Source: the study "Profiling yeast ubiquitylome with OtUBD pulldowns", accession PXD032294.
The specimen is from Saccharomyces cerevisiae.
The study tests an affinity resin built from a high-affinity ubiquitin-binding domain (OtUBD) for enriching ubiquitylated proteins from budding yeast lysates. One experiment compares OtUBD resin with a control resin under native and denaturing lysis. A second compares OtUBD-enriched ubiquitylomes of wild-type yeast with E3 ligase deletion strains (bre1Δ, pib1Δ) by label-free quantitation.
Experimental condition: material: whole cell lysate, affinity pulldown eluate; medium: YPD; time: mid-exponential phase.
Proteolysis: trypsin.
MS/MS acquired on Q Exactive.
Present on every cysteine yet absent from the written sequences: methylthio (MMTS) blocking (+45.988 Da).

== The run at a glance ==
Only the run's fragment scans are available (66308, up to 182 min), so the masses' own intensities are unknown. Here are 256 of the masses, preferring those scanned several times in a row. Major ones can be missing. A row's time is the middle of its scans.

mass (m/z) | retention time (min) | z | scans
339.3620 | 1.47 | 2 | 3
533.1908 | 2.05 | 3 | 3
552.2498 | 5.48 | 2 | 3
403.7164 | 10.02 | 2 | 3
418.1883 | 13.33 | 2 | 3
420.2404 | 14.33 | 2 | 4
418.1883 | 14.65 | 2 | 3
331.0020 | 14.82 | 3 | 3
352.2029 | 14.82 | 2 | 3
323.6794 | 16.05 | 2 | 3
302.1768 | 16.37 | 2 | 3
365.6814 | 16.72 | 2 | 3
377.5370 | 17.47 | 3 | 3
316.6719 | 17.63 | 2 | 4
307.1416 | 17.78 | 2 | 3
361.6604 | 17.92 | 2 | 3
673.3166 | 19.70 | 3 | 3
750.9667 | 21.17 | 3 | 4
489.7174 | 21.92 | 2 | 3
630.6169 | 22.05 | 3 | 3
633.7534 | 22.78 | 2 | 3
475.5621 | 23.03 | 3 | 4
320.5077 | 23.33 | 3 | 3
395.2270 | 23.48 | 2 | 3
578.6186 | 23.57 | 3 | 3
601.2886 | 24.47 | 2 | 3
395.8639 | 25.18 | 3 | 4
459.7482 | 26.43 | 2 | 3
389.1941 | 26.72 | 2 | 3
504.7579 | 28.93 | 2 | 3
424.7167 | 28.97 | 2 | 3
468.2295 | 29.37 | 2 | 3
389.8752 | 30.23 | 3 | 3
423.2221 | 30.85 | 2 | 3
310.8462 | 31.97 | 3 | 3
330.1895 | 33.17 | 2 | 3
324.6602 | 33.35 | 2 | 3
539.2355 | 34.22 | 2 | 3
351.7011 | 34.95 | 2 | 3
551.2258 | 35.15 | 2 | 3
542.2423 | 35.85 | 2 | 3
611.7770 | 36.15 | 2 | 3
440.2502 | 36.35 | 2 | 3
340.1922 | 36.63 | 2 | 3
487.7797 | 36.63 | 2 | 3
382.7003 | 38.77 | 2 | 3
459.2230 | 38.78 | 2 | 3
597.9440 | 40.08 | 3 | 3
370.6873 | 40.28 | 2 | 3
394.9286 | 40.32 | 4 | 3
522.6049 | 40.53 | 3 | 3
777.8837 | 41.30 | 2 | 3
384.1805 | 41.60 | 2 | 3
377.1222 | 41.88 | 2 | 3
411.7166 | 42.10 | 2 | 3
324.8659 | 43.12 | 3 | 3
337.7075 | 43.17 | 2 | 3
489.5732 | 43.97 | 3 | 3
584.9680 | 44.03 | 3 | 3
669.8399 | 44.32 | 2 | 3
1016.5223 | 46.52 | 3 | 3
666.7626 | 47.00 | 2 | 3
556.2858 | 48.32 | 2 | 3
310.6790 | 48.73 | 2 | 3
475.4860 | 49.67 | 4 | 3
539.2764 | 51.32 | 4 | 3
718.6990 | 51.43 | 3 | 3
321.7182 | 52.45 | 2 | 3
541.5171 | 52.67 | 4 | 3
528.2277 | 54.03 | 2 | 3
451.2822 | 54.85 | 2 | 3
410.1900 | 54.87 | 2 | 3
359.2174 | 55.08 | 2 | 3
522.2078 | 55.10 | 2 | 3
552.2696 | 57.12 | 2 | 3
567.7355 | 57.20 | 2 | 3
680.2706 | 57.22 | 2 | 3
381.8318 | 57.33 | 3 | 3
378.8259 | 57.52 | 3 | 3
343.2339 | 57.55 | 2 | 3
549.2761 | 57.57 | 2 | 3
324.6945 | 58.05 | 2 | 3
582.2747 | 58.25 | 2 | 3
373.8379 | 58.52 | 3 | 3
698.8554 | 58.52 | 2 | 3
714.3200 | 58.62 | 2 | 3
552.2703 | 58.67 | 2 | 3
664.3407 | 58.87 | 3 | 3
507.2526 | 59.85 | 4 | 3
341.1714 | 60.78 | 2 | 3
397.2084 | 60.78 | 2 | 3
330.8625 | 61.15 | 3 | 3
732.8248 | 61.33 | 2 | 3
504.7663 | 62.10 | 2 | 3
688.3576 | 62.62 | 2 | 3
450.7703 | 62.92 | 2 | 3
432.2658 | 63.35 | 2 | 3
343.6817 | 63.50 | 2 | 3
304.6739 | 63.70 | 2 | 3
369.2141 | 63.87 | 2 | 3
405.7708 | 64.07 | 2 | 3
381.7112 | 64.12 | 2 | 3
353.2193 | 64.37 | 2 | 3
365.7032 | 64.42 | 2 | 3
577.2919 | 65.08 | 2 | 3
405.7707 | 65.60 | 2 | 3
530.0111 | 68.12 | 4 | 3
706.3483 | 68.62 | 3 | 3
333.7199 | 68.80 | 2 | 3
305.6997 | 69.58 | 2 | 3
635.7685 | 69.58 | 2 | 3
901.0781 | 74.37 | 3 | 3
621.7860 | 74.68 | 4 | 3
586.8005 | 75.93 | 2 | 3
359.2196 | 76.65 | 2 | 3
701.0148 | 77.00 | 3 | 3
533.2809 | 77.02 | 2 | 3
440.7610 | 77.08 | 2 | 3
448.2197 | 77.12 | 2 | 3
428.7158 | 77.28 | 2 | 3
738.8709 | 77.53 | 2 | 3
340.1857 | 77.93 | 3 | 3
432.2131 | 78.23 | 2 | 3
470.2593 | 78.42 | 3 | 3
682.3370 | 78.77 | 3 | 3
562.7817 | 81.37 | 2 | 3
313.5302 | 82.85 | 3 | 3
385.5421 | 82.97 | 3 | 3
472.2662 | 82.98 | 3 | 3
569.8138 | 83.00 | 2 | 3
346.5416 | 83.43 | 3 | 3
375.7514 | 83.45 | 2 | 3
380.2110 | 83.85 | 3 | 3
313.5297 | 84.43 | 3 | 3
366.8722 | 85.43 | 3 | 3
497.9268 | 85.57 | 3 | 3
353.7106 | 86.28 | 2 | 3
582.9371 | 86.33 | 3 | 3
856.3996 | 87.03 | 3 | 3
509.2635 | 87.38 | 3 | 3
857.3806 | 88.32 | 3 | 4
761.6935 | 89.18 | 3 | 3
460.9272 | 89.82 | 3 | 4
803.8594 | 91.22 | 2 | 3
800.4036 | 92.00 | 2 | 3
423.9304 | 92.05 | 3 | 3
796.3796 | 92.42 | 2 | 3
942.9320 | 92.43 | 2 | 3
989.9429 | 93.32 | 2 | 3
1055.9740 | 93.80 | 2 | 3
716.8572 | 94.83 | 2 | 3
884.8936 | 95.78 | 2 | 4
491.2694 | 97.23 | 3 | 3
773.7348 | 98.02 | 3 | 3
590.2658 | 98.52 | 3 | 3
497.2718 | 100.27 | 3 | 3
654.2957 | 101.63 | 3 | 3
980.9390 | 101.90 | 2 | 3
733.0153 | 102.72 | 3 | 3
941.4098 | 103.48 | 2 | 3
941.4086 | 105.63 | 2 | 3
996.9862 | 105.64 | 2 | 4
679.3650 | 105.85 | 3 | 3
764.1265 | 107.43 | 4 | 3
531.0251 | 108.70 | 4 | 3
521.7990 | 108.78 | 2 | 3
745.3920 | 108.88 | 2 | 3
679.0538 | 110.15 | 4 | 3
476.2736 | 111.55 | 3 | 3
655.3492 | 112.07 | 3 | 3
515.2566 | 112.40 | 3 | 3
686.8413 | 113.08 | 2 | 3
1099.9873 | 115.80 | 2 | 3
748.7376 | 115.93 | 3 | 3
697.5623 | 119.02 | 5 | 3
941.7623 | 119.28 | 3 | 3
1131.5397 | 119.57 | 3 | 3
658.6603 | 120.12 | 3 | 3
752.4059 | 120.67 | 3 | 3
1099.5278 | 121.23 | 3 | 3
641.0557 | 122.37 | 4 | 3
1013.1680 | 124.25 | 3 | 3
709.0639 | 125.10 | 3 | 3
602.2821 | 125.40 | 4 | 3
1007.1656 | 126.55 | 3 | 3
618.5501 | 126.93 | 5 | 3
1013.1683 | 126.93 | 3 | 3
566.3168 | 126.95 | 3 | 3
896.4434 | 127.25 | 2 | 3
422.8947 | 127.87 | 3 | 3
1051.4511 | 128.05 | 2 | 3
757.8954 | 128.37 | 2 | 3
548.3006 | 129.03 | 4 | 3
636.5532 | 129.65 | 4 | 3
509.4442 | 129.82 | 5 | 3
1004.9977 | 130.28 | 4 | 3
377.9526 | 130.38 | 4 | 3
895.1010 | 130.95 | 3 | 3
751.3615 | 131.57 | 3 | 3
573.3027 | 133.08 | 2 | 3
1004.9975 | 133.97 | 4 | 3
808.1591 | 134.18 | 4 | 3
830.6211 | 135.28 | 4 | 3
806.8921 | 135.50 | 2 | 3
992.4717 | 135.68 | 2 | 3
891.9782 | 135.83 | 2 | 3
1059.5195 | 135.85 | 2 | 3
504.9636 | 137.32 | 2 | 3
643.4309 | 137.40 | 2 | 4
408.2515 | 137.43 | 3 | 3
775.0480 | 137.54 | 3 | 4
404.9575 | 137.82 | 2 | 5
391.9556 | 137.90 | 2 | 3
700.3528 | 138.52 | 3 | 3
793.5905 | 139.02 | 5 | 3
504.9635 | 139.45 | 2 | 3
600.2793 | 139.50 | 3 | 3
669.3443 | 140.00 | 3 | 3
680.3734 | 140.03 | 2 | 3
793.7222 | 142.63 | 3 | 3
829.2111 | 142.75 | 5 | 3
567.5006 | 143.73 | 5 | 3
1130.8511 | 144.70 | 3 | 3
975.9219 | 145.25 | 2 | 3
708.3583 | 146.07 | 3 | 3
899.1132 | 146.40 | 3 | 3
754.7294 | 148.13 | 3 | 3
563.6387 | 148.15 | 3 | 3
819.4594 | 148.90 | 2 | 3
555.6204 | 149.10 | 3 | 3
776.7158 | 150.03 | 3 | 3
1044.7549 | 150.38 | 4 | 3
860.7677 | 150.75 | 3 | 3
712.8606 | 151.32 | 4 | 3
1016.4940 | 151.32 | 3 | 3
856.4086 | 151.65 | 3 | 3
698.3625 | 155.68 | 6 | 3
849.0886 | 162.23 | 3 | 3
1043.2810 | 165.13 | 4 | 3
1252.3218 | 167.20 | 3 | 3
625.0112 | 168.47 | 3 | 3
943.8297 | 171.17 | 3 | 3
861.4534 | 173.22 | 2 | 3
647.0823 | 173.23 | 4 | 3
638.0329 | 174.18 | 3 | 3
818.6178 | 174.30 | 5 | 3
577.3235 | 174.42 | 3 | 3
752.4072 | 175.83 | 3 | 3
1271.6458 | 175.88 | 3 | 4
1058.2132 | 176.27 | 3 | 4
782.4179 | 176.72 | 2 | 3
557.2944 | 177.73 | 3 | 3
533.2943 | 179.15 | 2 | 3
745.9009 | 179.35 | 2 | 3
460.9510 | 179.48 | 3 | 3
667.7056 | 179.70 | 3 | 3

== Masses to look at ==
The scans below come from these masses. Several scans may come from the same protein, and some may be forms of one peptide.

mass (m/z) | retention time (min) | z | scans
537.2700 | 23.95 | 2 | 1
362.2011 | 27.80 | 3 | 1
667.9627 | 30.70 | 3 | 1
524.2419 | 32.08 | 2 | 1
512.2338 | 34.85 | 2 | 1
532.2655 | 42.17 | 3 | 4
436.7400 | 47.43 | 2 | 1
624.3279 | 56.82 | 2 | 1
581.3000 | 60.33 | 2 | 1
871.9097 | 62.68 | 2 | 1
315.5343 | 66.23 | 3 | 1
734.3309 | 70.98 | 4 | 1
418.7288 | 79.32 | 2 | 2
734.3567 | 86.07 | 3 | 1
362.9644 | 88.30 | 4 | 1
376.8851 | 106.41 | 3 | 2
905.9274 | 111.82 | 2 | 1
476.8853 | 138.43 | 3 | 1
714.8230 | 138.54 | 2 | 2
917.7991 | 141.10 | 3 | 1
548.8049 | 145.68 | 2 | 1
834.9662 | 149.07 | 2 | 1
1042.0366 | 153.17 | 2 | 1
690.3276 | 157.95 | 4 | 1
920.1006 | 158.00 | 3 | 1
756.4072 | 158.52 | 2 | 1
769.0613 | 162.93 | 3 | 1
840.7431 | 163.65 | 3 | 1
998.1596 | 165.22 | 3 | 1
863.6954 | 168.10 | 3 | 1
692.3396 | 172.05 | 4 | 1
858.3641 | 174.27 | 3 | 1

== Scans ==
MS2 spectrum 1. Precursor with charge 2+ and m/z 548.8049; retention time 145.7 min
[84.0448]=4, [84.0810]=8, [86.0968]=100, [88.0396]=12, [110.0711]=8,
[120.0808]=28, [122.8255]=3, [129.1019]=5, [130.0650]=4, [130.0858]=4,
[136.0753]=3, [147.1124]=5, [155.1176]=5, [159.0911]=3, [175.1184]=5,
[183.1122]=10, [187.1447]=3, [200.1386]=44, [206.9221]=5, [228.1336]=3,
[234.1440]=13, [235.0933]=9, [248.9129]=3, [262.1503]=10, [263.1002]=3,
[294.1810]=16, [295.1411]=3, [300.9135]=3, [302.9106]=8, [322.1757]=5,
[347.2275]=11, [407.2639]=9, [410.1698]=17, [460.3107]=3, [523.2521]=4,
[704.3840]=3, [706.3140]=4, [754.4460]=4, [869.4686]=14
Explained peaks: 84.0810 (immonium K-NH3), 86.0968 (immonium L/I), 88.0396 (immonium D), 120.0808 (immonium F), 129.1019 (y1-H2O), 130.0858 (y1-NH3), 147.1124 (y1), 200.1386 (a2), 228.1336 (b2), 234.1440 (y2), 263.1002 (internal DF), 295.1411 (internal FF), 347.2275 (y3), 410.1698 (internal DFF), 460.3107 (y4), 523.2521 (internal LDFF), 754.4460 (y6), 869.4686 (y7)
Potential peptides:
1. NLDFFIISK [high]
Source protein: Signal recognition particle receptor subunit alpha homolog (SRP101, P32916)

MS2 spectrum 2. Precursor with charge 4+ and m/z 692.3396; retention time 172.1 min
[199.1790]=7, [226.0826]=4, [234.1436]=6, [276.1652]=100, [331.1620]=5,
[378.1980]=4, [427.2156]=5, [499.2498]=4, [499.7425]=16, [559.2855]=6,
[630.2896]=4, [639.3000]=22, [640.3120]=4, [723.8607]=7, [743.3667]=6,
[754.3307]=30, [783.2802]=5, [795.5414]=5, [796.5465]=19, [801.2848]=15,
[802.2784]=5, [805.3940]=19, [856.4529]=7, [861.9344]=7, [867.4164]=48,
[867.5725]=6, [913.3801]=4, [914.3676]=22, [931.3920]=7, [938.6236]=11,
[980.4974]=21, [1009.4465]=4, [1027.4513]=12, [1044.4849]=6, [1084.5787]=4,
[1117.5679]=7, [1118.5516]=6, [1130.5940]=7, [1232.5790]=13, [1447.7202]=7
Explained peaks: 226.0826 (b2-H2O), 276.1652 (y2), 331.1620 (internal DSK), 378.1980 (internal IYT), 559.2855 (y9++), 639.3000 (y5), 723.8607 (y12++), 754.3307 (y6), 801.2848 (b7-NH3), 805.3940 (y13++), 861.9344 (y14++), 867.4164 (y7), 913.3801 (b8-H2O), 914.3676 (b8-NH3), 931.3920 (b8), 980.4974 (y8), 1027.4513 (b9-NH3), 1044.4849 (b9), 1117.5679 (y9), 1232.5790 (y10)
Potential peptides:
1. QDEDSKDLIIYTIDHLIDTFDTR [high]
Source protein: AP-1 complex subunit gamma-1 (APL4, Q12028)

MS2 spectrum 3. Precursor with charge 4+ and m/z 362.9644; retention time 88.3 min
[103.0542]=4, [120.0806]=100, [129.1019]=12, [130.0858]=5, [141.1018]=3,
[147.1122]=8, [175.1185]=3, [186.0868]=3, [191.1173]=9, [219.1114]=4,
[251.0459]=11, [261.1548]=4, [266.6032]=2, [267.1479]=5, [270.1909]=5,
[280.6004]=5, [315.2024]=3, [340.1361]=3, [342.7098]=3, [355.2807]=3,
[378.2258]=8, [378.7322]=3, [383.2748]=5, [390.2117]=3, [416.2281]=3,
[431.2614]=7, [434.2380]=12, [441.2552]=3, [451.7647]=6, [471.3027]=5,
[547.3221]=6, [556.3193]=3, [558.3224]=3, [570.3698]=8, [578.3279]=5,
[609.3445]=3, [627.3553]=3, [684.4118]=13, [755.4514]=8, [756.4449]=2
Explained peaks: 120.0806 (immonium F), 129.1019 (y1-H2O), 130.0858 (y1-NH3), 147.1122 (y1), 186.0868 (internal AN), 191.1173 (internal FA-CO), 219.1114 (internal FA), 315.2024 (y3), 342.7098 (y6++), 378.2258 (y7++), 416.2281 (b4-H2O), 434.2380 (b4), 441.2552 (internal ANVR), 451.7647 (y8++), 471.3027 (y4), 547.3221 (b5), 570.3698 (y5), 684.4118 (y6), 755.4514 (y7)
Potential peptides:
1. KTFGLFANVRPAK [high]
Source protein: Isocitrate dehydrogenase [NAD] subunit 2, mitochondrial (IDH2, P28241)

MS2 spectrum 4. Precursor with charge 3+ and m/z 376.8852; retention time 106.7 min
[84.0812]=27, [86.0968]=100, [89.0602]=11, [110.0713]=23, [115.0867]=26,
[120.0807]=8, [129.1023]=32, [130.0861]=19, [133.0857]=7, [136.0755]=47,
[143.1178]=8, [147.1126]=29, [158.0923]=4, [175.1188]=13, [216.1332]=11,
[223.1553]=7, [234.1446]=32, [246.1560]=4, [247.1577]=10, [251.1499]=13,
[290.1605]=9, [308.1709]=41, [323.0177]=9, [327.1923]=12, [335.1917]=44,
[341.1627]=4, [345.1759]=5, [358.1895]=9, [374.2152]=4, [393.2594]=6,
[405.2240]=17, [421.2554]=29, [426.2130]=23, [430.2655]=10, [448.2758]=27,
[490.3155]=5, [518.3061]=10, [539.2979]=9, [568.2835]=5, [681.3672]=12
Explained peaks: 84.0812 (immonium K-NH3), 86.0968 (immonium L/I), 110.0713 (immonium H), 129.1023 (y1-H2O), 130.0861 (y1-NH3), 136.0755 (immonium Y), 143.1178 (a2), 147.1126 (y1), 216.1332 (y2-H2O), 223.1553 (internal IH-CO), 234.1446 (y2), 251.1499 (internal IH), 290.1605 (b3-H2O), 308.1709 (b3), 335.1917 (y3), 393.2594 (a4), 421.2554 (b4), 430.2655 (y4-H2O), 448.2758 (y4), 490.3155 (a5), 518.3061 (b5), 681.3672 (b6)
Potential peptides:
1. GIHIPYLTSK [high]
Source protein: Myo-inositol transporter 1 (ITR1, P30605)

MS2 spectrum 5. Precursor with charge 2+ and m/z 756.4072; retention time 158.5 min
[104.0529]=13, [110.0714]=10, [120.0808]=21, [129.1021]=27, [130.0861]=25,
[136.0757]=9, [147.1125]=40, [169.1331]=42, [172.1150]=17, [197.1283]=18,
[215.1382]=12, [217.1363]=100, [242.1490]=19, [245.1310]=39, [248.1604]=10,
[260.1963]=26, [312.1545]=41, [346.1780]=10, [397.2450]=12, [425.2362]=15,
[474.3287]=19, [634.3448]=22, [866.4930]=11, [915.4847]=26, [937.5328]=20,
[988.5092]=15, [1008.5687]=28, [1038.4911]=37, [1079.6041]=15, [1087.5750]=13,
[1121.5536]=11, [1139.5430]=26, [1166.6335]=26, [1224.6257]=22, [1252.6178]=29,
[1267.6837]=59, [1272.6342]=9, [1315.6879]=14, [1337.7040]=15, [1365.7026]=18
Explained peaks: 110.0714 (immonium H), 120.0808 (immonium F), 129.1021 (y1-H2O), 130.0861 (y1-NH3), 147.1125 (y1), 169.1331 (a2), 197.1283 (b2), 248.1604 (y2), 312.1545 (b3), 397.2450 (a4), 425.2362 (b4), 474.3287 (y4), 988.5092 (y8), 1038.4911 (b9), 1087.5750 (y9), 1315.6879 (y11), 1337.7040 (a12), 1365.7026 (b12)
Potential peptides:
1. PVDLVDFDHLITK [high]
Source protein: Glutamate--tRNA ligase, cytoplasmic (GUS1, P46655)

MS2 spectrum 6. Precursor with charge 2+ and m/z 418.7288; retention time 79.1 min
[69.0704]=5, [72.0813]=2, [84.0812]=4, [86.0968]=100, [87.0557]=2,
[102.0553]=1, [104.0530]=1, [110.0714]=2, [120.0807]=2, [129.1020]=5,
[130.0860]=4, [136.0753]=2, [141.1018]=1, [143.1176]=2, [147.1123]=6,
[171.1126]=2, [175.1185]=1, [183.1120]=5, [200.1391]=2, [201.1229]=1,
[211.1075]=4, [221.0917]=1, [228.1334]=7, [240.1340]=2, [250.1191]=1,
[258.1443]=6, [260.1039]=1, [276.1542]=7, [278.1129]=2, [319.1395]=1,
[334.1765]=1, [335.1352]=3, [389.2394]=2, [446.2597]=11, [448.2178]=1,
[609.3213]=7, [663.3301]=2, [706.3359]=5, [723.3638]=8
Explained peaks: 84.0812 (immonium K-NH3), 86.0968 (immonium L/I), 87.0557 (immonium N), 102.0553 (immonium E), 129.1020 (y1-H2O), 130.0860 (y1-NH3), 136.0753 (immonium Y), 147.1123 (y1), 200.1391 (a2), 211.1075 (b2-NH3), 221.0917 (internal YG), 228.1334 (b2), 250.1191 (internal NY-CO), 278.1129 (internal NY), 335.1352 (internal NYG), 389.2394 (y3), 446.2597 (y4), 448.2178 (b4), 609.3213 (y5), 706.3359 (y6-NH3), 723.3638 (y6)
Potential peptides:
1. INYGELK [medium]
2. IYNGELK [very low]

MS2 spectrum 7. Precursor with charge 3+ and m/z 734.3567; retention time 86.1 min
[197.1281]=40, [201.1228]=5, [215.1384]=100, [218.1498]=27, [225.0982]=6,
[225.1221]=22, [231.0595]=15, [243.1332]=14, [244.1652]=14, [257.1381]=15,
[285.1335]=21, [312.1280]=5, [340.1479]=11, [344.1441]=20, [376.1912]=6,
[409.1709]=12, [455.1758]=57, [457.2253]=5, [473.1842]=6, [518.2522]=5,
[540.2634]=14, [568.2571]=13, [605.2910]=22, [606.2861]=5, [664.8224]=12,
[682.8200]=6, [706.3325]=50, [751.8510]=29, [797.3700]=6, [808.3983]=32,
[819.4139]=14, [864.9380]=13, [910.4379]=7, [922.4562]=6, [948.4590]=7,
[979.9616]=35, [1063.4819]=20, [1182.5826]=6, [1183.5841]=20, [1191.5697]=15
Explained peaks: 201.1228 (y2-NH3), 215.1384 (a2), 218.1498 (y2), 225.0982 (internal SH), 225.1221 (b2-H2O), 231.0595 (internal DD), 243.1332 (b2), 312.1280 (internal SSH), 340.1479 (b3-H2O), 344.1441 (internal IDD), 455.1758 (b4-H2O), 457.2253 (internal IDDL), 473.1842 (b4), 518.2522 (y5), 568.2571 (b5-H2O), 605.2910 (y6), 664.8224 (y12++), 682.8200 (b12-H2O++), 706.3325 (y7), 751.8510 (y14++), 808.3983 (y15++), 819.4139 (y8), 864.9380 (y16++), 922.4562 (y17++), 948.4590 (y9), 979.9616 (y18++), 1063.4819 (y10), 1191.5697 (y11)
Potential peptides:
1. EIDDLLSSHKDEITSGNEAK [high]
Source protein: Signal recognition particle receptor subunit alpha homolog (SRP101, P32916)

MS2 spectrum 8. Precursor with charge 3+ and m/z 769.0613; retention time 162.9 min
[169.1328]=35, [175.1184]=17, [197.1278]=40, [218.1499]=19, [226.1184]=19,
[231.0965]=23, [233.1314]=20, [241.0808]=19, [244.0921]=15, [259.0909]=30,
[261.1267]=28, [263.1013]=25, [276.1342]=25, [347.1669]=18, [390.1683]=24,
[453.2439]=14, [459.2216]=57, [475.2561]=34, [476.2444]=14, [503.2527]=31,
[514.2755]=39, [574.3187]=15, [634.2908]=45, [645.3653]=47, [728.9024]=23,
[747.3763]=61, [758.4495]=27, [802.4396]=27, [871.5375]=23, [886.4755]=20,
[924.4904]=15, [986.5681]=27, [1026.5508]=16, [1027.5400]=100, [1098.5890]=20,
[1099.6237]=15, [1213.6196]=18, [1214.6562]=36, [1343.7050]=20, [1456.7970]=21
Explained peaks: 175.1184 (y1), 231.0965 (a2), 241.0808 (b2-H2O), 259.0909 (b2), 347.1669 (y3), 475.2561 (y4), 645.3653 (y6), 728.9024 (y13++), 758.4495 (y7), 871.5375 (y8), 886.4755 (y16++), 986.5681 (y9), 1214.6562 (y11), 1343.7050 (y12), 1456.7970 (y13)
Potential peptides:
1. EEFQDSILEDLDLLGIKGDR [fairly high]
Source protein: Glutamate--tRNA ligase, cytoplasmic (GUS1, P46655)

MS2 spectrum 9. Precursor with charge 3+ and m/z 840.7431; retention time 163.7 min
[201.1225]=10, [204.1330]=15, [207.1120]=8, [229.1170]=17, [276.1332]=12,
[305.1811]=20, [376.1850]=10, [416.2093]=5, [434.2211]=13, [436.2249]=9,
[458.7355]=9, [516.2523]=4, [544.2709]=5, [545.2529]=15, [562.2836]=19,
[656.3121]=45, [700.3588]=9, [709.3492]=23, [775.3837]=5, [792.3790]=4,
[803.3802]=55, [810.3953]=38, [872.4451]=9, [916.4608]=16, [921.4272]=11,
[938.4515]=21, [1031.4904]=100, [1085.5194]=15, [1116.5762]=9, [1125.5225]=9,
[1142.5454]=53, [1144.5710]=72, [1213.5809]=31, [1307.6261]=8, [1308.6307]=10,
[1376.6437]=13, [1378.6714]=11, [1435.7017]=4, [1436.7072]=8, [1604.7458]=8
Explained peaks: 201.1225 (internal LS), 204.1330 (y2), 229.1170 (internal ID), 276.1332 (internal FQ), 305.1811 (y3), 376.1850 (internal FID), 416.2093 (y4-H2O), 434.2211 (y4), 458.7355 (b8++), 516.2523 (b9++), 544.2709 (y5-H2O), 545.2529 (y5-NH3), 562.2836 (y5), 656.3121 (b6), 709.3492 (y6), 775.3837 (a7), 792.3790 (y7-H2O), 803.3802 (b7), 810.3953 (y7), 916.4608 (b8), 921.4272 (y8-NH3), 938.4515 (y8), 1031.4904 (b9), 1085.5194 (y9), 1116.5762 (a10), 1125.5225 (y10-NH3), 1142.5454 (y10), 1144.5710 (b10), 1213.5809 (y11), 1307.6261 (b11), 1308.6307 (b11 iso1), 1376.6437 (y12), 1378.6714 (b12), 1435.7017 (b13), 1604.7458 (y14)
Potential peptides:
1. HGLSFNFIDLYAGFQTFQETGK [high]
Source protein: Homoisocitrate dehydrogenase, mitochondrial (LYS12, P40495)

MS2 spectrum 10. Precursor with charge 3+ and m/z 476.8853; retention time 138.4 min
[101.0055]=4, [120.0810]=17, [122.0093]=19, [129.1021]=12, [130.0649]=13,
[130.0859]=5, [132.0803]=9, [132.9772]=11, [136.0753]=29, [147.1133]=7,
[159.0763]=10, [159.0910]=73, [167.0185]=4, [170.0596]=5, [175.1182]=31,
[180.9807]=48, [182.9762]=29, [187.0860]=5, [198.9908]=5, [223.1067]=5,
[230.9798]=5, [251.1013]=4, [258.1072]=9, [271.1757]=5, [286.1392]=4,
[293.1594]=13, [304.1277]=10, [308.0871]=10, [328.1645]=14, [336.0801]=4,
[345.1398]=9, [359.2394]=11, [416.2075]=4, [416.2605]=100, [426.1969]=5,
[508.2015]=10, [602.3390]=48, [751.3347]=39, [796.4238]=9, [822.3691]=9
Explained peaks: 136.0753 (immonium Y), 159.0763 (internal SA), 159.0910 (immonium W), 175.1182 (y1), 223.1067 (a2), 251.1013 (b2), 258.1072 (internal AAD), 271.1757 (y2-NH3), 286.1392 (internal ADV), 293.1594 (y5-NH3++), 304.1277 (b3-H2O), 308.0871 (internal CW-CO), 336.0801 (internal CW), 345.1398 (internal SAAD), 359.2394 (y3), 416.2605 (y4), 508.2015 (b5), 602.3390 (y5), 751.3347 (y6), 822.3691 (y7)
Potential peptides:
1. YSAADVACWGALR [high]
Source protein: Glutamate--tRNA ligase, cytoplasmic (GUS1, P46655)

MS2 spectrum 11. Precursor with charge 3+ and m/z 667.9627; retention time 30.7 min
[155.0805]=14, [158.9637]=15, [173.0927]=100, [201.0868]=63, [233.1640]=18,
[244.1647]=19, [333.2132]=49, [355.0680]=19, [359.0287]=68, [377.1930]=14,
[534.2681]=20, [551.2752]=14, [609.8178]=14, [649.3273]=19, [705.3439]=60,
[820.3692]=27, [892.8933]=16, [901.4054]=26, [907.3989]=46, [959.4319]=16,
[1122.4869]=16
Explained peaks: 173.0927 (a2), 201.0868 (b2), 333.2132 (y3), 705.3439 (y7), 820.3692 (y8), 892.8933 (y17-NH3++), 901.4054 (y17++), 907.3989 (y9), 1122.4869 (y11)
Potential peptides:
1. AENAQQHTNTSDAADDSVK [fairly high]
Source protein: E3 ubiquitin-protein ligase PIB1 (PIB1, Q06651)

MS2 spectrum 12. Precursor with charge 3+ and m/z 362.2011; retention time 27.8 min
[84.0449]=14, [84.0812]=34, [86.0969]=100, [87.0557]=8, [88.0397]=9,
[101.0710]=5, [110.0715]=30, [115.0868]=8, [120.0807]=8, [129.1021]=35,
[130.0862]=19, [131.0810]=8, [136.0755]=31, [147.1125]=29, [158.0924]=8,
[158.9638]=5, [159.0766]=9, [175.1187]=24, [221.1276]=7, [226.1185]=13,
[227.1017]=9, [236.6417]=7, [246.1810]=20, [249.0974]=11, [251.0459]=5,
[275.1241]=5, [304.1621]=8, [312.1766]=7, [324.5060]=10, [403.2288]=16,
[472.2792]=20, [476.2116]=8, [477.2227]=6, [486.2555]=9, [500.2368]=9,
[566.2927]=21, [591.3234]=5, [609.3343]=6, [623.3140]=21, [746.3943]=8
Explained peaks: 84.0449 (immonium E-H2O), 84.0812 (immonium K-NH3), 86.0969 (immonium L/I), 101.0710 (immonium Q), 110.0715 (immonium H), 129.1021 (y1-H2O), 130.0862 (y1-NH3), 147.1125 (y1), 226.1185 (internal PQ), 227.1017 (internal PE), 236.6417 (y4++), 246.1810 (y2), 275.1241 (internal HH), 324.5060 (y8+++), 472.2792 (y4), 486.2555 (y8++), 500.2368 (internal PQHH), 591.3234 (y5-H2O), 609.3343 (y5), 746.3943 (y6)
Potential peptides:
1. LPQHHPEVK [high]
Source protein: Protein SCM4 (SCM4, P32564)

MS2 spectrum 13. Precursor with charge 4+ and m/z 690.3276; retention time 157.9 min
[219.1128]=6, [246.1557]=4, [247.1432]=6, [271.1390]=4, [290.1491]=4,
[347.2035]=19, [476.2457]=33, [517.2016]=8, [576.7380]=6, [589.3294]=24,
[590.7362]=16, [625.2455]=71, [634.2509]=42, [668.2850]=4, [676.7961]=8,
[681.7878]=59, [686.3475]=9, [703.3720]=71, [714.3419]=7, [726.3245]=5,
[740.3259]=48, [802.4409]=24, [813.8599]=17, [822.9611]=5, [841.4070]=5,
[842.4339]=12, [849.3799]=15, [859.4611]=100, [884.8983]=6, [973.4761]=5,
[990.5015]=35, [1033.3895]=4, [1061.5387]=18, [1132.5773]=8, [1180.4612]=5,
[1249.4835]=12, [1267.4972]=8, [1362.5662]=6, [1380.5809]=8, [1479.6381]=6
Explained peaks: 219.1128 (internal FA), 246.1557 (y2), 247.1432 (internal VF), 271.1390 (internal GVN), 290.1491 (internal FAA), 347.2035 (y3), 476.2457 (y4), 517.2016 (b9++), 589.3294 (y5), 590.7362 (b10++), 625.2455 (b11-H2O++), 634.2509 (b11++), 681.7878 (b12-H2O++), 686.3475 (y6-NH3), 703.3720 (y6), 740.3259 (b13++), 802.4409 (y7), 813.8599 (b14++), 842.4339 (y8-NH3), 849.3799 (b15++), 859.4611 (y8), 884.8983 (b16++), 973.4761 (y9-NH3), 990.5015 (y9), 1033.3895 (b9), 1061.5387 (y10), 1132.5773 (y11), 1180.4612 (b10), 1249.4835 (b11-H2O), 1267.4972 (b11), 1362.5662 (b12-H2O), 1380.5809 (b12), 1479.6381 (b13)
Potential peptides:
1. DVHDGHEENFSIVFAAMGVNLETAR [high]
Source protein: V-type proton ATPase subunit B (VMA2, P16140)

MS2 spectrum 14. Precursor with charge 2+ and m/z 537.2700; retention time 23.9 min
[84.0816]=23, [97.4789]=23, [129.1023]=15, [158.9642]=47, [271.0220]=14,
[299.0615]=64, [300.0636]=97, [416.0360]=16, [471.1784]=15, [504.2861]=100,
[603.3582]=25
Explained peaks: 84.0816 (immonium K-NH3), 129.1023 (y1-H2O), 471.1784 (b5), 504.2861 (y5), 603.3582 (y6)
Potential peptides:
1. (-17.03)-QSTGNVGSGRK [low]
Source protein: Signal recognition particle receptor subunit alpha homolog (SRP101, P32916), if the peptide is right

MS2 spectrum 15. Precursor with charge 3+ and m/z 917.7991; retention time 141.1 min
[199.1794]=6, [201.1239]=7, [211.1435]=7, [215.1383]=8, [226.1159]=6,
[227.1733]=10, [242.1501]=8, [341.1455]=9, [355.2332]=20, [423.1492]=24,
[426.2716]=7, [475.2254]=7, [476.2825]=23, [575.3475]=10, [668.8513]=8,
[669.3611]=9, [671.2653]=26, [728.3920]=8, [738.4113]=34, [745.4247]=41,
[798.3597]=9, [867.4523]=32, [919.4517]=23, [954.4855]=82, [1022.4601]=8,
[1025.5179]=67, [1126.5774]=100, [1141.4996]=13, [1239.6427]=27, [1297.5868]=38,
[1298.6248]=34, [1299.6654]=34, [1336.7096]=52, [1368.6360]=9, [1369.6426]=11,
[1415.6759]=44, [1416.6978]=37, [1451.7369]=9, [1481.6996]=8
Explained peaks: 199.1794 (internal LL-CO), 201.1239 (internal VT), 211.1435 (internal PL), 215.1383 (internal LT), 226.1159 (internal PQ), 227.1733 (internal LL), 341.1455 (internal PQD), 476.2825 (y4), 575.3475 (y5), 668.8513 (y12++), 671.2653 (internal PQDSEN), 728.3920 (b6-NH3), 738.4113 (y6), 745.4247 (b6), 867.4523 (y7), 954.4855 (y8), 1025.5179 (y9), 1126.5774 (y10), 1239.6427 (y11), 1336.7096 (y12), 1415.6759 (b12)
Potential peptides:
1. KLLNEFPQDSENPLTASEYVTSIR [fairly high]
Source protein: Vacuole transporter chaperone complex subunit 5 (VTC5, P38966)

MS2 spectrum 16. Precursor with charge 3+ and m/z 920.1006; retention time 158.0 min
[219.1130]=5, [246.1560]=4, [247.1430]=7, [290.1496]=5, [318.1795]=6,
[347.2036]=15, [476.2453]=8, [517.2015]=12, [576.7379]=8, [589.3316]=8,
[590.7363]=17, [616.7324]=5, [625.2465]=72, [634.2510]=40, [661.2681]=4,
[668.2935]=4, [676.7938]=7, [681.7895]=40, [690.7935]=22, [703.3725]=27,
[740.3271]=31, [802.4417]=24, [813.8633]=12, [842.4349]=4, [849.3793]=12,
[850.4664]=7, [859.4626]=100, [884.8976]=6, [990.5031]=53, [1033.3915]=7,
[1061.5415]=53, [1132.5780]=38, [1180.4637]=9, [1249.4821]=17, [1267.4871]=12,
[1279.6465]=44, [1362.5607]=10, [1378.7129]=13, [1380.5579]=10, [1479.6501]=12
The same neutral mass as scan 13, at another charge and at about the same time. The peaks in common include scan 13's y4, y5, y6, y7, y8, y9, y10 and y11.
Explained peaks: 219.1130 (internal FA), 246.1560 (y2), 247.1430 (internal VF), 290.1496 (internal FAA), 318.1795 (internal VFA), 347.2036 (y3), 476.2453 (y4), 517.2015 (b9++), 589.3316 (y5), 590.7363 (b10++), 625.2465 (b11-H2O++), 634.2510 (b11++), 661.2681 (b6), 681.7895 (b12-H2O++), 690.7935 (b12++), 703.3725 (y6), 740.3271 (b13++), 802.4417 (y7), 813.8633 (b14++), 842.4349 (y8-NH3), 849.3793 (b15++), 859.4626 (y8), 884.8976 (b16++), 990.5031 (y9), 1033.3915 (b9), 1061.5415 (y10), 1132.5780 (y11), 1180.4637 (b10), 1249.4821 (b11-H2O), 1267.4871 (b11), 1279.6465 (y12), 1362.5607 (b12-H2O), 1378.7129 (y13), 1479.6501 (b13)
Potential peptides:
1. DVHDGHEENFSIVFAAMGVNLETAR [high]
Source protein: V-type proton ATPase subunit B (VMA2, P16140)

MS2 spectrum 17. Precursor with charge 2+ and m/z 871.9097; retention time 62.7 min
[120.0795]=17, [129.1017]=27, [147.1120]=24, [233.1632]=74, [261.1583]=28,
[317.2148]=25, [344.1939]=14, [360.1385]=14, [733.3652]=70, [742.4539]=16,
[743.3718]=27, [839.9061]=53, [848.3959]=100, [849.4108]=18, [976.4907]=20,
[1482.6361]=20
Explained peaks: 120.0795 (immonium F), 129.1017 (y1-H2O), 147.1120 (y1), 233.1632 (a2), 261.1583 (b2), 317.2148 (y3), 344.1939 (b3-H2O), 360.1385 (internal TEE), 733.3652 (y7), 839.9061 (prec-CH4SO++), 848.3959 (y8), 976.4907 (y9)
Potential peptides:
1. IFTEEM(+15.99)KN(+0.98)GTEEGLK [fairly high]
Source protein: Glutamate--tRNA ligase, cytoplasmic (GUS1, P46655)

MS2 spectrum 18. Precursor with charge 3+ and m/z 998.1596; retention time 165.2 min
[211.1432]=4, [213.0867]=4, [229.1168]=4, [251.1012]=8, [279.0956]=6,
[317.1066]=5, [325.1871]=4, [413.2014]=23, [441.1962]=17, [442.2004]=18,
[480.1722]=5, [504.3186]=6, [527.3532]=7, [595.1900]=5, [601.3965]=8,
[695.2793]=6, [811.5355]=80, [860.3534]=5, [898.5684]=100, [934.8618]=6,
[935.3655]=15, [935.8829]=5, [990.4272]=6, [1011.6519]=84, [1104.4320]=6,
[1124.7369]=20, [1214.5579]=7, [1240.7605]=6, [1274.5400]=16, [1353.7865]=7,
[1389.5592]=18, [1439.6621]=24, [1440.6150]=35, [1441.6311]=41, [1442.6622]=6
Explained peaks: 211.1432 (internal PL), 229.1168 (internal ID), 251.1012 (internal YS), 279.0956 (internal DY), 317.1066 (internal SND), 480.1722 (internal DYSN), 601.3965 (y5), 695.2793 (b12++), 811.5355 (y7), 860.3534 (b7), 898.5684 (y8), 934.8618 (b16++), 1011.6519 (y9), 1104.4320 (b9), 1124.7369 (y10), 1274.5400 (b11), 1353.7865 (y12), 1389.5592 (b12)
Potential peptides:
1. KKDEDEDEDGIDYSNDILSPLSLLLR [fairly high]
Source protein: AP-1 complex subunit gamma-1 (APL4, Q12028)

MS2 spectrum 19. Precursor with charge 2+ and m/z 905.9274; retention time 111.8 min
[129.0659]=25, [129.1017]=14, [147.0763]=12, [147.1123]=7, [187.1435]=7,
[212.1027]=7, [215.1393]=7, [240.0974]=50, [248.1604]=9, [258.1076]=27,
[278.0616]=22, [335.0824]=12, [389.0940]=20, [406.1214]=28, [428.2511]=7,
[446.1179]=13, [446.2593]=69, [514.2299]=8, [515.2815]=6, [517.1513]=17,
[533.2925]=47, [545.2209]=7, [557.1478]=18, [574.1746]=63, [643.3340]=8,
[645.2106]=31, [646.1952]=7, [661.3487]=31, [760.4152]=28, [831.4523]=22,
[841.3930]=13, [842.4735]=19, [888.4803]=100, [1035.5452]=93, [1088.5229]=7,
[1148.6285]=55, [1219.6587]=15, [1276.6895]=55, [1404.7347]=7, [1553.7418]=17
Explained peaks: 129.0659 (internal GA), 129.1017 (y1-H2O), 147.1123 (y1), 240.0974 (b2-H2O), 248.1604 (y2), 258.1076 (b2), 278.0616 (internal QC), 335.0824 (internal CQG), 389.0940 (b3-H2O), 406.1214 (internal QCQ), 428.2511 (y4-H2O), 446.2593 (y4), 515.2815 (y5-H2O), 517.1513 (b4-H2O), 533.2925 (y5), 574.1746 (b5-H2O), 643.3340 (y6-H2O), 645.2106 (b6-H2O), 646.1952 (b6-NH3), 661.3487 (y6), 760.4152 (y7), 831.4523 (y8), 841.3930 (y16++), 888.4803 (y9), 1035.5452 (y10), 1148.6285 (y11), 1219.6587 (y12), 1276.6895 (y13), 1404.7347 (y14), 1553.7418 (y15)
Potential peptides:
1. EQCQGALFGAVQSPTTK [high]
Source protein: Homoisocitrate dehydrogenase, mitochondrial (LYS12, P40495)

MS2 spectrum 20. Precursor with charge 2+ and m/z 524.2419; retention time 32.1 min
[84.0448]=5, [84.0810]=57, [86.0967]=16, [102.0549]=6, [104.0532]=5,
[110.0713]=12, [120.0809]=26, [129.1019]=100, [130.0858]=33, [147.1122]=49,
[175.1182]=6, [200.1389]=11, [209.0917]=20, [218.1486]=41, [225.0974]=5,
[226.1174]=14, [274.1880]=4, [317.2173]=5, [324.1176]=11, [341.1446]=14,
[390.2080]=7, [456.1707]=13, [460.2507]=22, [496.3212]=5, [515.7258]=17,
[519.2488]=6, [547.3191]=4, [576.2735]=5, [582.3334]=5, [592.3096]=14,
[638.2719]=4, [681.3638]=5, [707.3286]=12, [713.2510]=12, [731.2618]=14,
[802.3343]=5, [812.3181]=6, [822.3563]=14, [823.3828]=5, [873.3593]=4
Explained peaks: 84.0810 (immonium K-NH3), 104.0532 (immonium M), 129.1019 (y1-H2O), 130.0858 (y1-NH3), 147.1122 (y1), 200.1389 (y2-H2O), 209.0917 (b2-NH3), 218.1486 (y2), 226.1174 (b2), 317.2173 (y3), 324.1176 (b3-NH3), 341.1446 (b3), 456.1707 (b4), 515.7258 (prec-NH3++), 592.3096 (y6), 707.3286 (y7), 713.2510 (b7-H2O), 731.2618 (b7), 812.3181 (b8-H2O), 822.3563 (y8)
Potential peptides:
1. KN(-17.03)DDGSMVAK [medium]
Source protein: Glutamate--tRNA ligase, cytoplasmic (GUS1, P46655), if the peptide is right

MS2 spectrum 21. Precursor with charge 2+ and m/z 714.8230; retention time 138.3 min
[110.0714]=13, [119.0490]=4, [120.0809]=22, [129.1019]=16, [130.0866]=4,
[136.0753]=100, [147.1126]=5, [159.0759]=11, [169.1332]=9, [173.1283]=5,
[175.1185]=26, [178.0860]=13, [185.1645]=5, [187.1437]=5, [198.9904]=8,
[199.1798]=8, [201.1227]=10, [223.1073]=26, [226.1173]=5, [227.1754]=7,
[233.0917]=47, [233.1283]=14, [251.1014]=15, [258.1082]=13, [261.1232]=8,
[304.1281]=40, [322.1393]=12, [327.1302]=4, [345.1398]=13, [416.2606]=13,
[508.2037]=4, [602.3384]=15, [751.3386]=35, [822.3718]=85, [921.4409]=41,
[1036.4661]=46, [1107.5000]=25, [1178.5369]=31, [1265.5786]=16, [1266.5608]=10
Same neutral mass as scan 10, in a different charge state and at about the same time. The peaks in common include scan 10's b2, b5, y1, y4, y5, y6 and y7.
Explained peaks: 136.0753 (immonium Y), 159.0759 (internal SA), 175.1185 (y1), 223.1073 (a2), 233.0917 (b2-H2O), 251.1014 (b2), 258.1082 (internal AAD), 304.1281 (b3-H2O), 322.1393 (b3), 345.1398 (internal SAAD), 416.2606 (y4), 508.2037 (b5), 602.3384 (y5), 751.3386 (y6), 822.3718 (y7), 921.4409 (y8), 1036.4661 (y9), 1107.5000 (y10), 1178.5369 (y11), 1265.5786 (y12)
Potential peptides:
1. YSAADVACWGALR [high]
Source protein: Glutamate--tRNA ligase, cytoplasmic (GUS1, P46655)

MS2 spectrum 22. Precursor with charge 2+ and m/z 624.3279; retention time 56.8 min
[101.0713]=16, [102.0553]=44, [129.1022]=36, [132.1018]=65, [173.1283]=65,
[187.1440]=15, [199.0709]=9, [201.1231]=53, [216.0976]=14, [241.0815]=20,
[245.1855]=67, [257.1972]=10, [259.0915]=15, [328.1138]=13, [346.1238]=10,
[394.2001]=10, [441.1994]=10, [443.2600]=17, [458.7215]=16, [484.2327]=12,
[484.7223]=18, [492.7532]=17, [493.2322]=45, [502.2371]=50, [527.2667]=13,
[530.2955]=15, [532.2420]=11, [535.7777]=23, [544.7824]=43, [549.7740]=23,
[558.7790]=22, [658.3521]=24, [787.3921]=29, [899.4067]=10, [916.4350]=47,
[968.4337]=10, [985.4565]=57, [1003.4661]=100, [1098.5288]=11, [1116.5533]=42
Explained peaks: 101.0713 (immonium Q), 102.0553 (immonium E), 132.1018 (y1), 173.1283 (internal SL-CO), 201.1231 (internal SL), 216.0976 (internal SQ), 241.0815 (internal EE-H2O), 245.1855 (y2), 257.1972 (b2), 259.0915 (internal EE), 328.1138 (internal EES-H2O), 346.1238 (internal EES), 394.2001 (b7++), 443.2600 (b4), 458.7215 (b8++), 493.2322 (b9-H2O++), 502.2371 (b9++), 530.2955 (b5), 549.7740 (b10-H2O++), 558.7790 (b10++), 658.3521 (b6), 787.3921 (b7), 899.4067 (b8-NH3), 916.4350 (b8), 985.4565 (b9-H2O), 1003.4661 (b9), 1116.5533 (b10)
Potential peptides:
1. KKDASQEESLI [high]
Source protein: V-type proton ATPase subunit B (VMA2, P16140)

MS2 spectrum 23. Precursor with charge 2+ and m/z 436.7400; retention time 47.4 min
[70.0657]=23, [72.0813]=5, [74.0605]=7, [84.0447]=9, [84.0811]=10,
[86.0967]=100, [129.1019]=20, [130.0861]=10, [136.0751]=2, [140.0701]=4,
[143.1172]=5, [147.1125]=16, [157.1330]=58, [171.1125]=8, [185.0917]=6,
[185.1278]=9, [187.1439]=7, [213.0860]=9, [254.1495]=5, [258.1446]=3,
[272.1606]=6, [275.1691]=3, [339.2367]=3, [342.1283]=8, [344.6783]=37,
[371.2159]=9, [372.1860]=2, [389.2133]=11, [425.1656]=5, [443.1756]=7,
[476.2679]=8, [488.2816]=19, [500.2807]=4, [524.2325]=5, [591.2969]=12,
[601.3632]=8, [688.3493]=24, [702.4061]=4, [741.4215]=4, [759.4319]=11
Explained peaks: 70.0657 (immonium P), 72.0813 (immonium V), 74.0605 (immonium T), 84.0447 (immonium E-H2O), 84.0811 (immonium K-NH3), 86.0967 (immonium L/I), 129.1019 (y1-H2O), 130.0861 (y1-NH3), 147.1125 (y1), 157.1330 (a2), 185.0917 (internal PD-CO), 185.1278 (b2), 213.0860 (internal PD), 342.1283 (internal PDE), 344.6783 (y6++), 443.1756 (internal PDET), 476.2679 (y4), 591.2969 (y5), 688.3493 (y6)
Potential peptides:
1. ALPDETVK [high]
Source protein: Homoisocitrate dehydrogenase, mitochondrial (LYS12, P40495)

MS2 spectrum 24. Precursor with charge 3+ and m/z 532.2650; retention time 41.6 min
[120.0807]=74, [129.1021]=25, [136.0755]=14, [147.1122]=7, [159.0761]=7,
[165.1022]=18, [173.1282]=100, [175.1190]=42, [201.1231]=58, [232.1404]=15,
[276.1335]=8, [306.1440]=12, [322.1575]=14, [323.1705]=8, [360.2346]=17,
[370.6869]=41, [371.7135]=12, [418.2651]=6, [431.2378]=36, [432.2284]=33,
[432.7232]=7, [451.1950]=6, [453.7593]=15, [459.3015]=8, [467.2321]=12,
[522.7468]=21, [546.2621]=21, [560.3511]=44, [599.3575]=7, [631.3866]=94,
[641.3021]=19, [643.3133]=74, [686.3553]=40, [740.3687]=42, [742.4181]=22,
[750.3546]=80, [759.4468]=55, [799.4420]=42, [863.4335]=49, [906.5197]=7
Explained peaks: no assignments
Potential peptides: no reliable match

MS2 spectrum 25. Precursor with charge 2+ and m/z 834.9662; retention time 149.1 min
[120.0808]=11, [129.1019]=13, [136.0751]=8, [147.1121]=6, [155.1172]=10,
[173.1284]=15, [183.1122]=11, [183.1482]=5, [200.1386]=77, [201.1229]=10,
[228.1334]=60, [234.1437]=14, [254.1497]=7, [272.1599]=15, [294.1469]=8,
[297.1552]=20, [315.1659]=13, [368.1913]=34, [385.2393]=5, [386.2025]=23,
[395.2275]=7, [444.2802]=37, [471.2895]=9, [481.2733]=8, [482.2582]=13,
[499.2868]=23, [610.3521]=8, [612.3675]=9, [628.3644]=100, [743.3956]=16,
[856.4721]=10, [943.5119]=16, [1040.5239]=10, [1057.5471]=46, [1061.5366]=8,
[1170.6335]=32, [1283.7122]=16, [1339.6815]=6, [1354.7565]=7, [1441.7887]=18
Explained peaks: 129.1019 (y1-H2O), 147.1121 (y1), 173.1284 (internal IS-CO), 183.1122 (internal IS-H2O), 200.1386 (a2), 201.1229 (internal IS), 228.1334 (b2), 234.1437 (y2), 254.1497 (internal ISA-H2O), 272.1599 (internal ISA), 297.1552 (b3-H2O), 315.1659 (b3), 368.1913 (b4-H2O), 386.2025 (b4), 395.2275 (internal PSPI), 444.2802 (y4), 471.2895 (a5), 481.2733 (b5-H2O), 482.2582 (b5-NH3), 499.2868 (b5), 610.3521 (y6-H2O), 612.3675 (b6), 628.3644 (y6), 743.3956 (y7), 856.4721 (y8), 943.5119 (y9), 1040.5239 (y10-NH3), 1057.5471 (y10), 1170.6335 (y11), 1283.7122 (y12), 1354.7565 (y13), 1441.7887 (y14)
Potential peptides:
1. NISALINSLDPSPISK [fairly high]
Source protein: Vacuole transporter chaperone complex subunit 5 (VTC5, P38966)

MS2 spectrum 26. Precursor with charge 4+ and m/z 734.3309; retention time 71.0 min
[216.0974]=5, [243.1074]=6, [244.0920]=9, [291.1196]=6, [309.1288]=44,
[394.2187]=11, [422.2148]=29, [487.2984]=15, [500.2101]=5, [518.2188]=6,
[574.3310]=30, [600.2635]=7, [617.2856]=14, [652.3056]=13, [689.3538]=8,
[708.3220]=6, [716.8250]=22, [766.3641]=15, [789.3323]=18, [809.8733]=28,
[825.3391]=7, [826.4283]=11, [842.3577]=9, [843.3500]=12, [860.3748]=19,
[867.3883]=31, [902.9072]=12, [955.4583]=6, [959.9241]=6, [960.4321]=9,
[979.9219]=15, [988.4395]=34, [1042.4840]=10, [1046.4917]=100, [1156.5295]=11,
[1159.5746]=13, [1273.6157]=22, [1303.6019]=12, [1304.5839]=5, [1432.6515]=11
Explained peaks: 216.0974 (internal SQ), 243.1074 (internal GNA), 244.0920 (internal GDA), 487.2984 (y4), 500.2101 (b5-H2O), 518.2188 (b5), 574.3310 (y5), 600.2635 (b6-NH3), 617.2856 (b6), 652.3056 (y11++), 689.3538 (y6), 708.3220 (y12-NH3++), 716.8250 (y12++), 766.3641 (y13++), 789.3323 (b8), 809.8733 (y14++), 826.4283 (y7), 842.3577 (b9-H2O), 843.3500 (b9-NH3), 860.3748 (b9), 867.3883 (y15++), 902.9072 (y16++), 955.4583 (y8), 959.9241 (y17++), 960.4321 (y17++ iso1), 979.9219 (y18-NH3++), 988.4395 (y18++), 1042.4840 (y9), 1156.5295 (y10), 1303.6019 (y11), 1432.6515 (y12)
Potential peptides:
1. TSQSNVGDAVGNADSVEFNSEHDSPSKR [high]
Source protein: Myo-inositol transporter 1 (ITR1, P30605)

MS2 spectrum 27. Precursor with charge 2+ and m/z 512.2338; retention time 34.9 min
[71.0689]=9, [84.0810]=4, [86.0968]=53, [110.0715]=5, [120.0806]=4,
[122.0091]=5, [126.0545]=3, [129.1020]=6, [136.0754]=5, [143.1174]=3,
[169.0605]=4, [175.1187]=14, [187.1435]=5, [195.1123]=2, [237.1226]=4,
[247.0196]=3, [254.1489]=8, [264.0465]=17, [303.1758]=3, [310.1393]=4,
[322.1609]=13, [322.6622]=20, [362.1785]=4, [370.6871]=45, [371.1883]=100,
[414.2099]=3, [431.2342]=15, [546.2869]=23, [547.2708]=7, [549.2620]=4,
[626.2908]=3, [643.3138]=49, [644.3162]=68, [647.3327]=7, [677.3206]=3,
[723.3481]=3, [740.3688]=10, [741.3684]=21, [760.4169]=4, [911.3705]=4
Explained peaks: 86.0968 (immonium L/I), 110.0715 (immonium H), 122.0091 (a1), 175.1187 (y1), 247.0196 (b2-NH3), 264.0465 (b2), 546.2869 (y4), 647.3327 (y5), 760.4169 (y6)
Potential peptides:
1. CNLTPHHR [high]
Source protein: Glutamate--tRNA ligase, cytoplasmic (GUS1, P46655)

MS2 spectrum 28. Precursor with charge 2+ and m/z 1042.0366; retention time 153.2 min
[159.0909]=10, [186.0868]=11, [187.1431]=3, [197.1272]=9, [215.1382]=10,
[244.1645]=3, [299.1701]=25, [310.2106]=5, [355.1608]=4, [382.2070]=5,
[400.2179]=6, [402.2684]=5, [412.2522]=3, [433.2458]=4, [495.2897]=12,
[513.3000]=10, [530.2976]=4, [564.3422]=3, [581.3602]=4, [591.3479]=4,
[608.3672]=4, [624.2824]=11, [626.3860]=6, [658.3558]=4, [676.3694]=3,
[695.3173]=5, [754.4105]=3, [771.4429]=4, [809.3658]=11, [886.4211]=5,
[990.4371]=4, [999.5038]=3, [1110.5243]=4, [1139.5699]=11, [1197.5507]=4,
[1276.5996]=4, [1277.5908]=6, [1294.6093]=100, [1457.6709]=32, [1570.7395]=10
Explained peaks: 186.0868 (internal GQ), 187.1431 (a2), 197.1272 (b2-H2O), 215.1382 (b2), 299.1701 (internal LGQ), 310.2106 (b3-H2O), 400.2179 (internal TLGQ), 412.2522 (internal LGQL), 495.2897 (b5-H2O), 513.3000 (b5), 608.3672 (b6-H2O), 624.2824 (y5), 626.3860 (b6), 695.3173 (y6), 771.4429 (b7-H2O), 809.3658 (y7), 1110.5243 (y10), 1197.5507 (y11), 1276.5996 (y12-H2O), 1277.5908 (y12-NH3), 1294.6093 (y12), 1457.6709 (y13), 1570.7395 (y14)
Potential peptides:
1. LTLGQLYPSSTINASQICK [high]
Source protein: AP-1 complex subunit gamma-1 (APL4, Q12028)

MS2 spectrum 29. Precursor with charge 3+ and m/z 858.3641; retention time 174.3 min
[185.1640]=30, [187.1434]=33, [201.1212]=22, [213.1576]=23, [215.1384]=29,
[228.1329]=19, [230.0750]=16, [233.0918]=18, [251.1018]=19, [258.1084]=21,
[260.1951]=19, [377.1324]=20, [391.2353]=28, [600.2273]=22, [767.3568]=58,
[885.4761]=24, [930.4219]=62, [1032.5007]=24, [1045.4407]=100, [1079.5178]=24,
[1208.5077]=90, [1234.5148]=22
Explained peaks: 187.1434 (a2), 215.1384 (b2), 228.1329 (internal VQ), 233.0918 (internal YS-H2O), 251.1018 (internal YS), 258.1084 (internal QE), 260.1951 (y2), 391.2353 (y3), 767.3568 (y6), 930.4219 (y7), 1045.4407 (y8), 1208.5077 (y9), 1234.5148 (b10)
Potential peptides:
1. ITYSSDYFQEMYDYCVQMIK [fairly high]
Source protein: Glutamate--tRNA ligase, cytoplasmic (GUS1, P46655)

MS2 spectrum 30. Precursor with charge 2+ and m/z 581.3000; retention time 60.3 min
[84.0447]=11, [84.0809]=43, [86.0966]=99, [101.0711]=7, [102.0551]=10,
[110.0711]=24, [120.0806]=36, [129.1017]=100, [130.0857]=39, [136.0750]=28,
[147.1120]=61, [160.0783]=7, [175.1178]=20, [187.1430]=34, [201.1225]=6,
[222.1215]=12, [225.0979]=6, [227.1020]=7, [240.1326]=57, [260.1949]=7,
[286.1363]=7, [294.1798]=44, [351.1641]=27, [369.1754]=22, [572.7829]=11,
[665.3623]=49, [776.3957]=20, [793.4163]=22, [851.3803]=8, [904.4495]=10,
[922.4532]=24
Explained peaks: 84.0447 (a1), 84.0809 (immonium K-NH3), 86.0966 (immonium L/I), 101.0711 (immonium Q), 102.0551 (immonium E), 120.0806 (immonium F), 129.1017 (y1-H2O), 130.0857 (y1-NH3), 147.1120 (y1), 201.1225 (internal SL), 222.1215 (b2-H2O), 240.1326 (b2), 294.1798 (y2), 351.1641 (b3-H2O), 369.1754 (b3), 572.7829 (prec-NH3++), 665.3623 (y6), 776.3957 (y7-NH3), 793.4163 (y7), 851.3803 (b8-NH3), 904.4495 (y8-H2O), 922.4532 (y8)
Potential peptides:
1. (-17.03)-QKEQGNSLFK [high]
Source protein: TPR repeat-containing protein associated with Hsp90 (TAH1, P25638)

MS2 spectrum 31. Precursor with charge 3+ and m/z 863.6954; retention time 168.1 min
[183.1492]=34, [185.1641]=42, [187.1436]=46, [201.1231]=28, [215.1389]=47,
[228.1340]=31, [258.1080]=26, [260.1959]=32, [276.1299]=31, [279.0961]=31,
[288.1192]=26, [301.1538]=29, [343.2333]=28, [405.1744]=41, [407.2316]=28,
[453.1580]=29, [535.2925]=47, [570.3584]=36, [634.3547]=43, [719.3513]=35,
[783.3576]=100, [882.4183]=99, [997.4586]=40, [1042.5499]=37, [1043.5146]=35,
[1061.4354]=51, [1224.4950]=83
Against scan 29, this peptide measures about 15.99 Da heavier. Shared peaks include that scan's b2 and y2. Shifted by that mass: that scan's y3 to 407.2316, y6 to 783.3576, y8 to 1061.4354, y9 to 1224.4950.
Explained peaks: 187.1436 (a2), 215.1389 (b2), 228.1340 (internal VQ), 258.1080 (internal QE), 260.1959 (y2), 279.0961 (internal DY), 343.2333 (y3-CH4SO), 405.1744 (internal FQE), 407.2316 (y3), 453.1580 (internal YSSD), 535.2925 (y4), 570.3584 (y5-CH4SO), 634.3547 (y5), 719.3513 (y6-CH4SO), 783.3576 (y6), 882.4183 (y7-CH4SO), 1061.4354 (y8), 1224.4950 (y9)
Potential peptides:
1. ITYSSDYFQEMYDYCVQM(+15.99)IK [fairly high]
Source protein: Glutamate--tRNA ligase, cytoplasmic (GUS1, P46655)

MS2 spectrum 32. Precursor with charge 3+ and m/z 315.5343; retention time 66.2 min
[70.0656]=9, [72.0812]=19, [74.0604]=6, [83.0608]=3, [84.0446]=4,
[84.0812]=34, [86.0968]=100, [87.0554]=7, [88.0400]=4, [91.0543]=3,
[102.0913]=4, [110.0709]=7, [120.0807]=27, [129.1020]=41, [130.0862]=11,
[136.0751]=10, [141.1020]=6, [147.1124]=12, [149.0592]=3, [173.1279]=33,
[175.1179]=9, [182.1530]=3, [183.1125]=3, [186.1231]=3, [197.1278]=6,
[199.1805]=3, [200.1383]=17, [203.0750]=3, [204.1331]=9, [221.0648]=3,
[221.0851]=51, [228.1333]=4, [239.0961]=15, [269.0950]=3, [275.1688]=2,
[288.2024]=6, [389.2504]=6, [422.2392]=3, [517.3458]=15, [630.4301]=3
Explained peaks: 74.0604 (y1++), 84.0812 (immonium K-NH3), 86.0968 (immonium L/I), 87.0554 (immonium N), 129.1020 (y1-H2O), 130.0862 (y1-NH3), 147.1124 (y1), 173.1279 (a2), 183.1125 (b2-H2O), 200.1383 (y3-NH3++), 517.3458 (y4), 630.4301 (y5)
Potential peptides:
1. SLNLTLRK [fairly high]
Source protein: Isocitrate dehydrogenase [NAD] subunit 2, mitochondrial (IDH2, P28241)

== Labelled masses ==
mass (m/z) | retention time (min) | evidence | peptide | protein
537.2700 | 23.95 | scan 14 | (-17.03)-QSTGNVGSGRK (uncertain) | SRP101, if the peptide is right
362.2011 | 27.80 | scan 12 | LPQHHPEVK | SCM4
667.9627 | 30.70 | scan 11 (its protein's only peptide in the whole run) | AENAQQHTNTSDAADDSVK | PIB1 (rests on one peptide)
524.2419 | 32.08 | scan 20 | KN(-17.03)DDGSMVAK (uncertain) | GUS1, if the peptide is right
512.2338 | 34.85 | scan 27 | CNLTPHHR | GUS1
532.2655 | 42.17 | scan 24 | unknown | -
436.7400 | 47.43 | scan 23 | ALPDETVK | LYS12
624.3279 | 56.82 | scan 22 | KKDASQEESLI | VMA2
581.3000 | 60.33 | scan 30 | (-17.03)-QKEQGNSLFK | TAH1
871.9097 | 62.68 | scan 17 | IFTEEM(+15.99)KN(+0.98)GTEEGLK | GUS1
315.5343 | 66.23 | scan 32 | SLNLTLRK | IDH2
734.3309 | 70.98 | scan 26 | TSQSNVGDAVGNADSVEFNSEHDSPSKR | ITR1
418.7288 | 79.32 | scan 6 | INYGELK (uncertain) | -
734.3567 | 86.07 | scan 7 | EIDDLLSSHKDEITSGNEAK | SRP101
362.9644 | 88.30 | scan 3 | KTFGLFANVRPAK | IDH2
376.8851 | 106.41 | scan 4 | GIHIPYLTSK | ITR1
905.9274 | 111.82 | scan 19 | EQCQGALFGAVQSPTTK | LYS12
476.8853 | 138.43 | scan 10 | YSAADVACWGALR | GUS1
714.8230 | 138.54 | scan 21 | YSAADVACWGALR | GUS1
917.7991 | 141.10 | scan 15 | KLLNEFPQDSENPLTASEYVTSIR | VTC5
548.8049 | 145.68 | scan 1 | NLDFFIISK | SRP101
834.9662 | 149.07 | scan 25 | NISALINSLDPSPISK | VTC5
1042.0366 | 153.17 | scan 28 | LTLGQLYPSSTINASQICK | APL4
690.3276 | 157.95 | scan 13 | DVHDGHEENFSIVFAAMGVNLETAR | VMA2
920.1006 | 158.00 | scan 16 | DVHDGHEENFSIVFAAMGVNLETAR | VMA2
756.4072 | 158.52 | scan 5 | PVDLVDFDHLITK | GUS1
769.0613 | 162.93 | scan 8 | EEFQDSILEDLDLLGIKGDR | GUS1
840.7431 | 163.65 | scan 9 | HGLSFNFIDLYAGFQTFQETGK | LYS12
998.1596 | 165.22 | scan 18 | KKDEDEDEDGIDYSNDILSPLSLLLR | APL4
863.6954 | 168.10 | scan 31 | ITYSSDYFQEMYDYCVQM(+15.99)IK | GUS1
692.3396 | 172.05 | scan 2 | QDEDSKDLIIYTIDHLIDTFDTR | APL4
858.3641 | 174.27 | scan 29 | ITYSSDYFQEMYDYCVQMIK | GUS1

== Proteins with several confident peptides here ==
- Scans 1 and 7: 2 peptides of Signal recognition particle receptor subunit alpha homolog (SRP101, P32916). These scans cover residues 265-284 and 565-573 of its 621 residues. Scan 14 may belong here too.
- Scans 2, 18 and 28: 3 peptides of AP-1 complex subunit gamma-1 (APL4, Q12028). These scans cover residues 214-239, 422-444 and 774-792 of its 832 residues.
- Scans 3 and 32: 2 peptides of Isocitrate dehydrogenase [NAD] subunit 2, mitochondrial (IDH2, P28241). These scans cover residues 113-132 of its 369 residues.
- Scans 4 and 26: 2 peptides of Myo-inositol transporter 1 (ITR1, P30605). These scans cover residues 2-39 of its 584 residues.
- Scans 5, 8, 10, 17, 21, 27, 29 and 31: 6 peptides of Glutamate--tRNA ligase, cytoplasmic (GUS1, P46655). These scans cover residues 117-129, 250-289, 326-340, 364-371 and 620-632 of its 708 residues. Scan 20 may belong here too.
- Scans 9, 19 and 23: 3 peptides of Homoisocitrate dehydrogenase, mitochondrial (LYS12, P40495). These scans cover residues 53-82 and 86-102 of its 371 residues.
- Scans 13, 16 and 22: 2 peptides of V-type proton ATPase subunit B (VMA2, P16140). These scans cover residues 199-223 and 507-517 of its 517 residues.
- Scans 15 and 25: 2 peptides of Vacuole transporter chaperone complex subunit 5 (VTC5, P38966). These scans cover residues 139-162 and 431-446 of its 869 residues.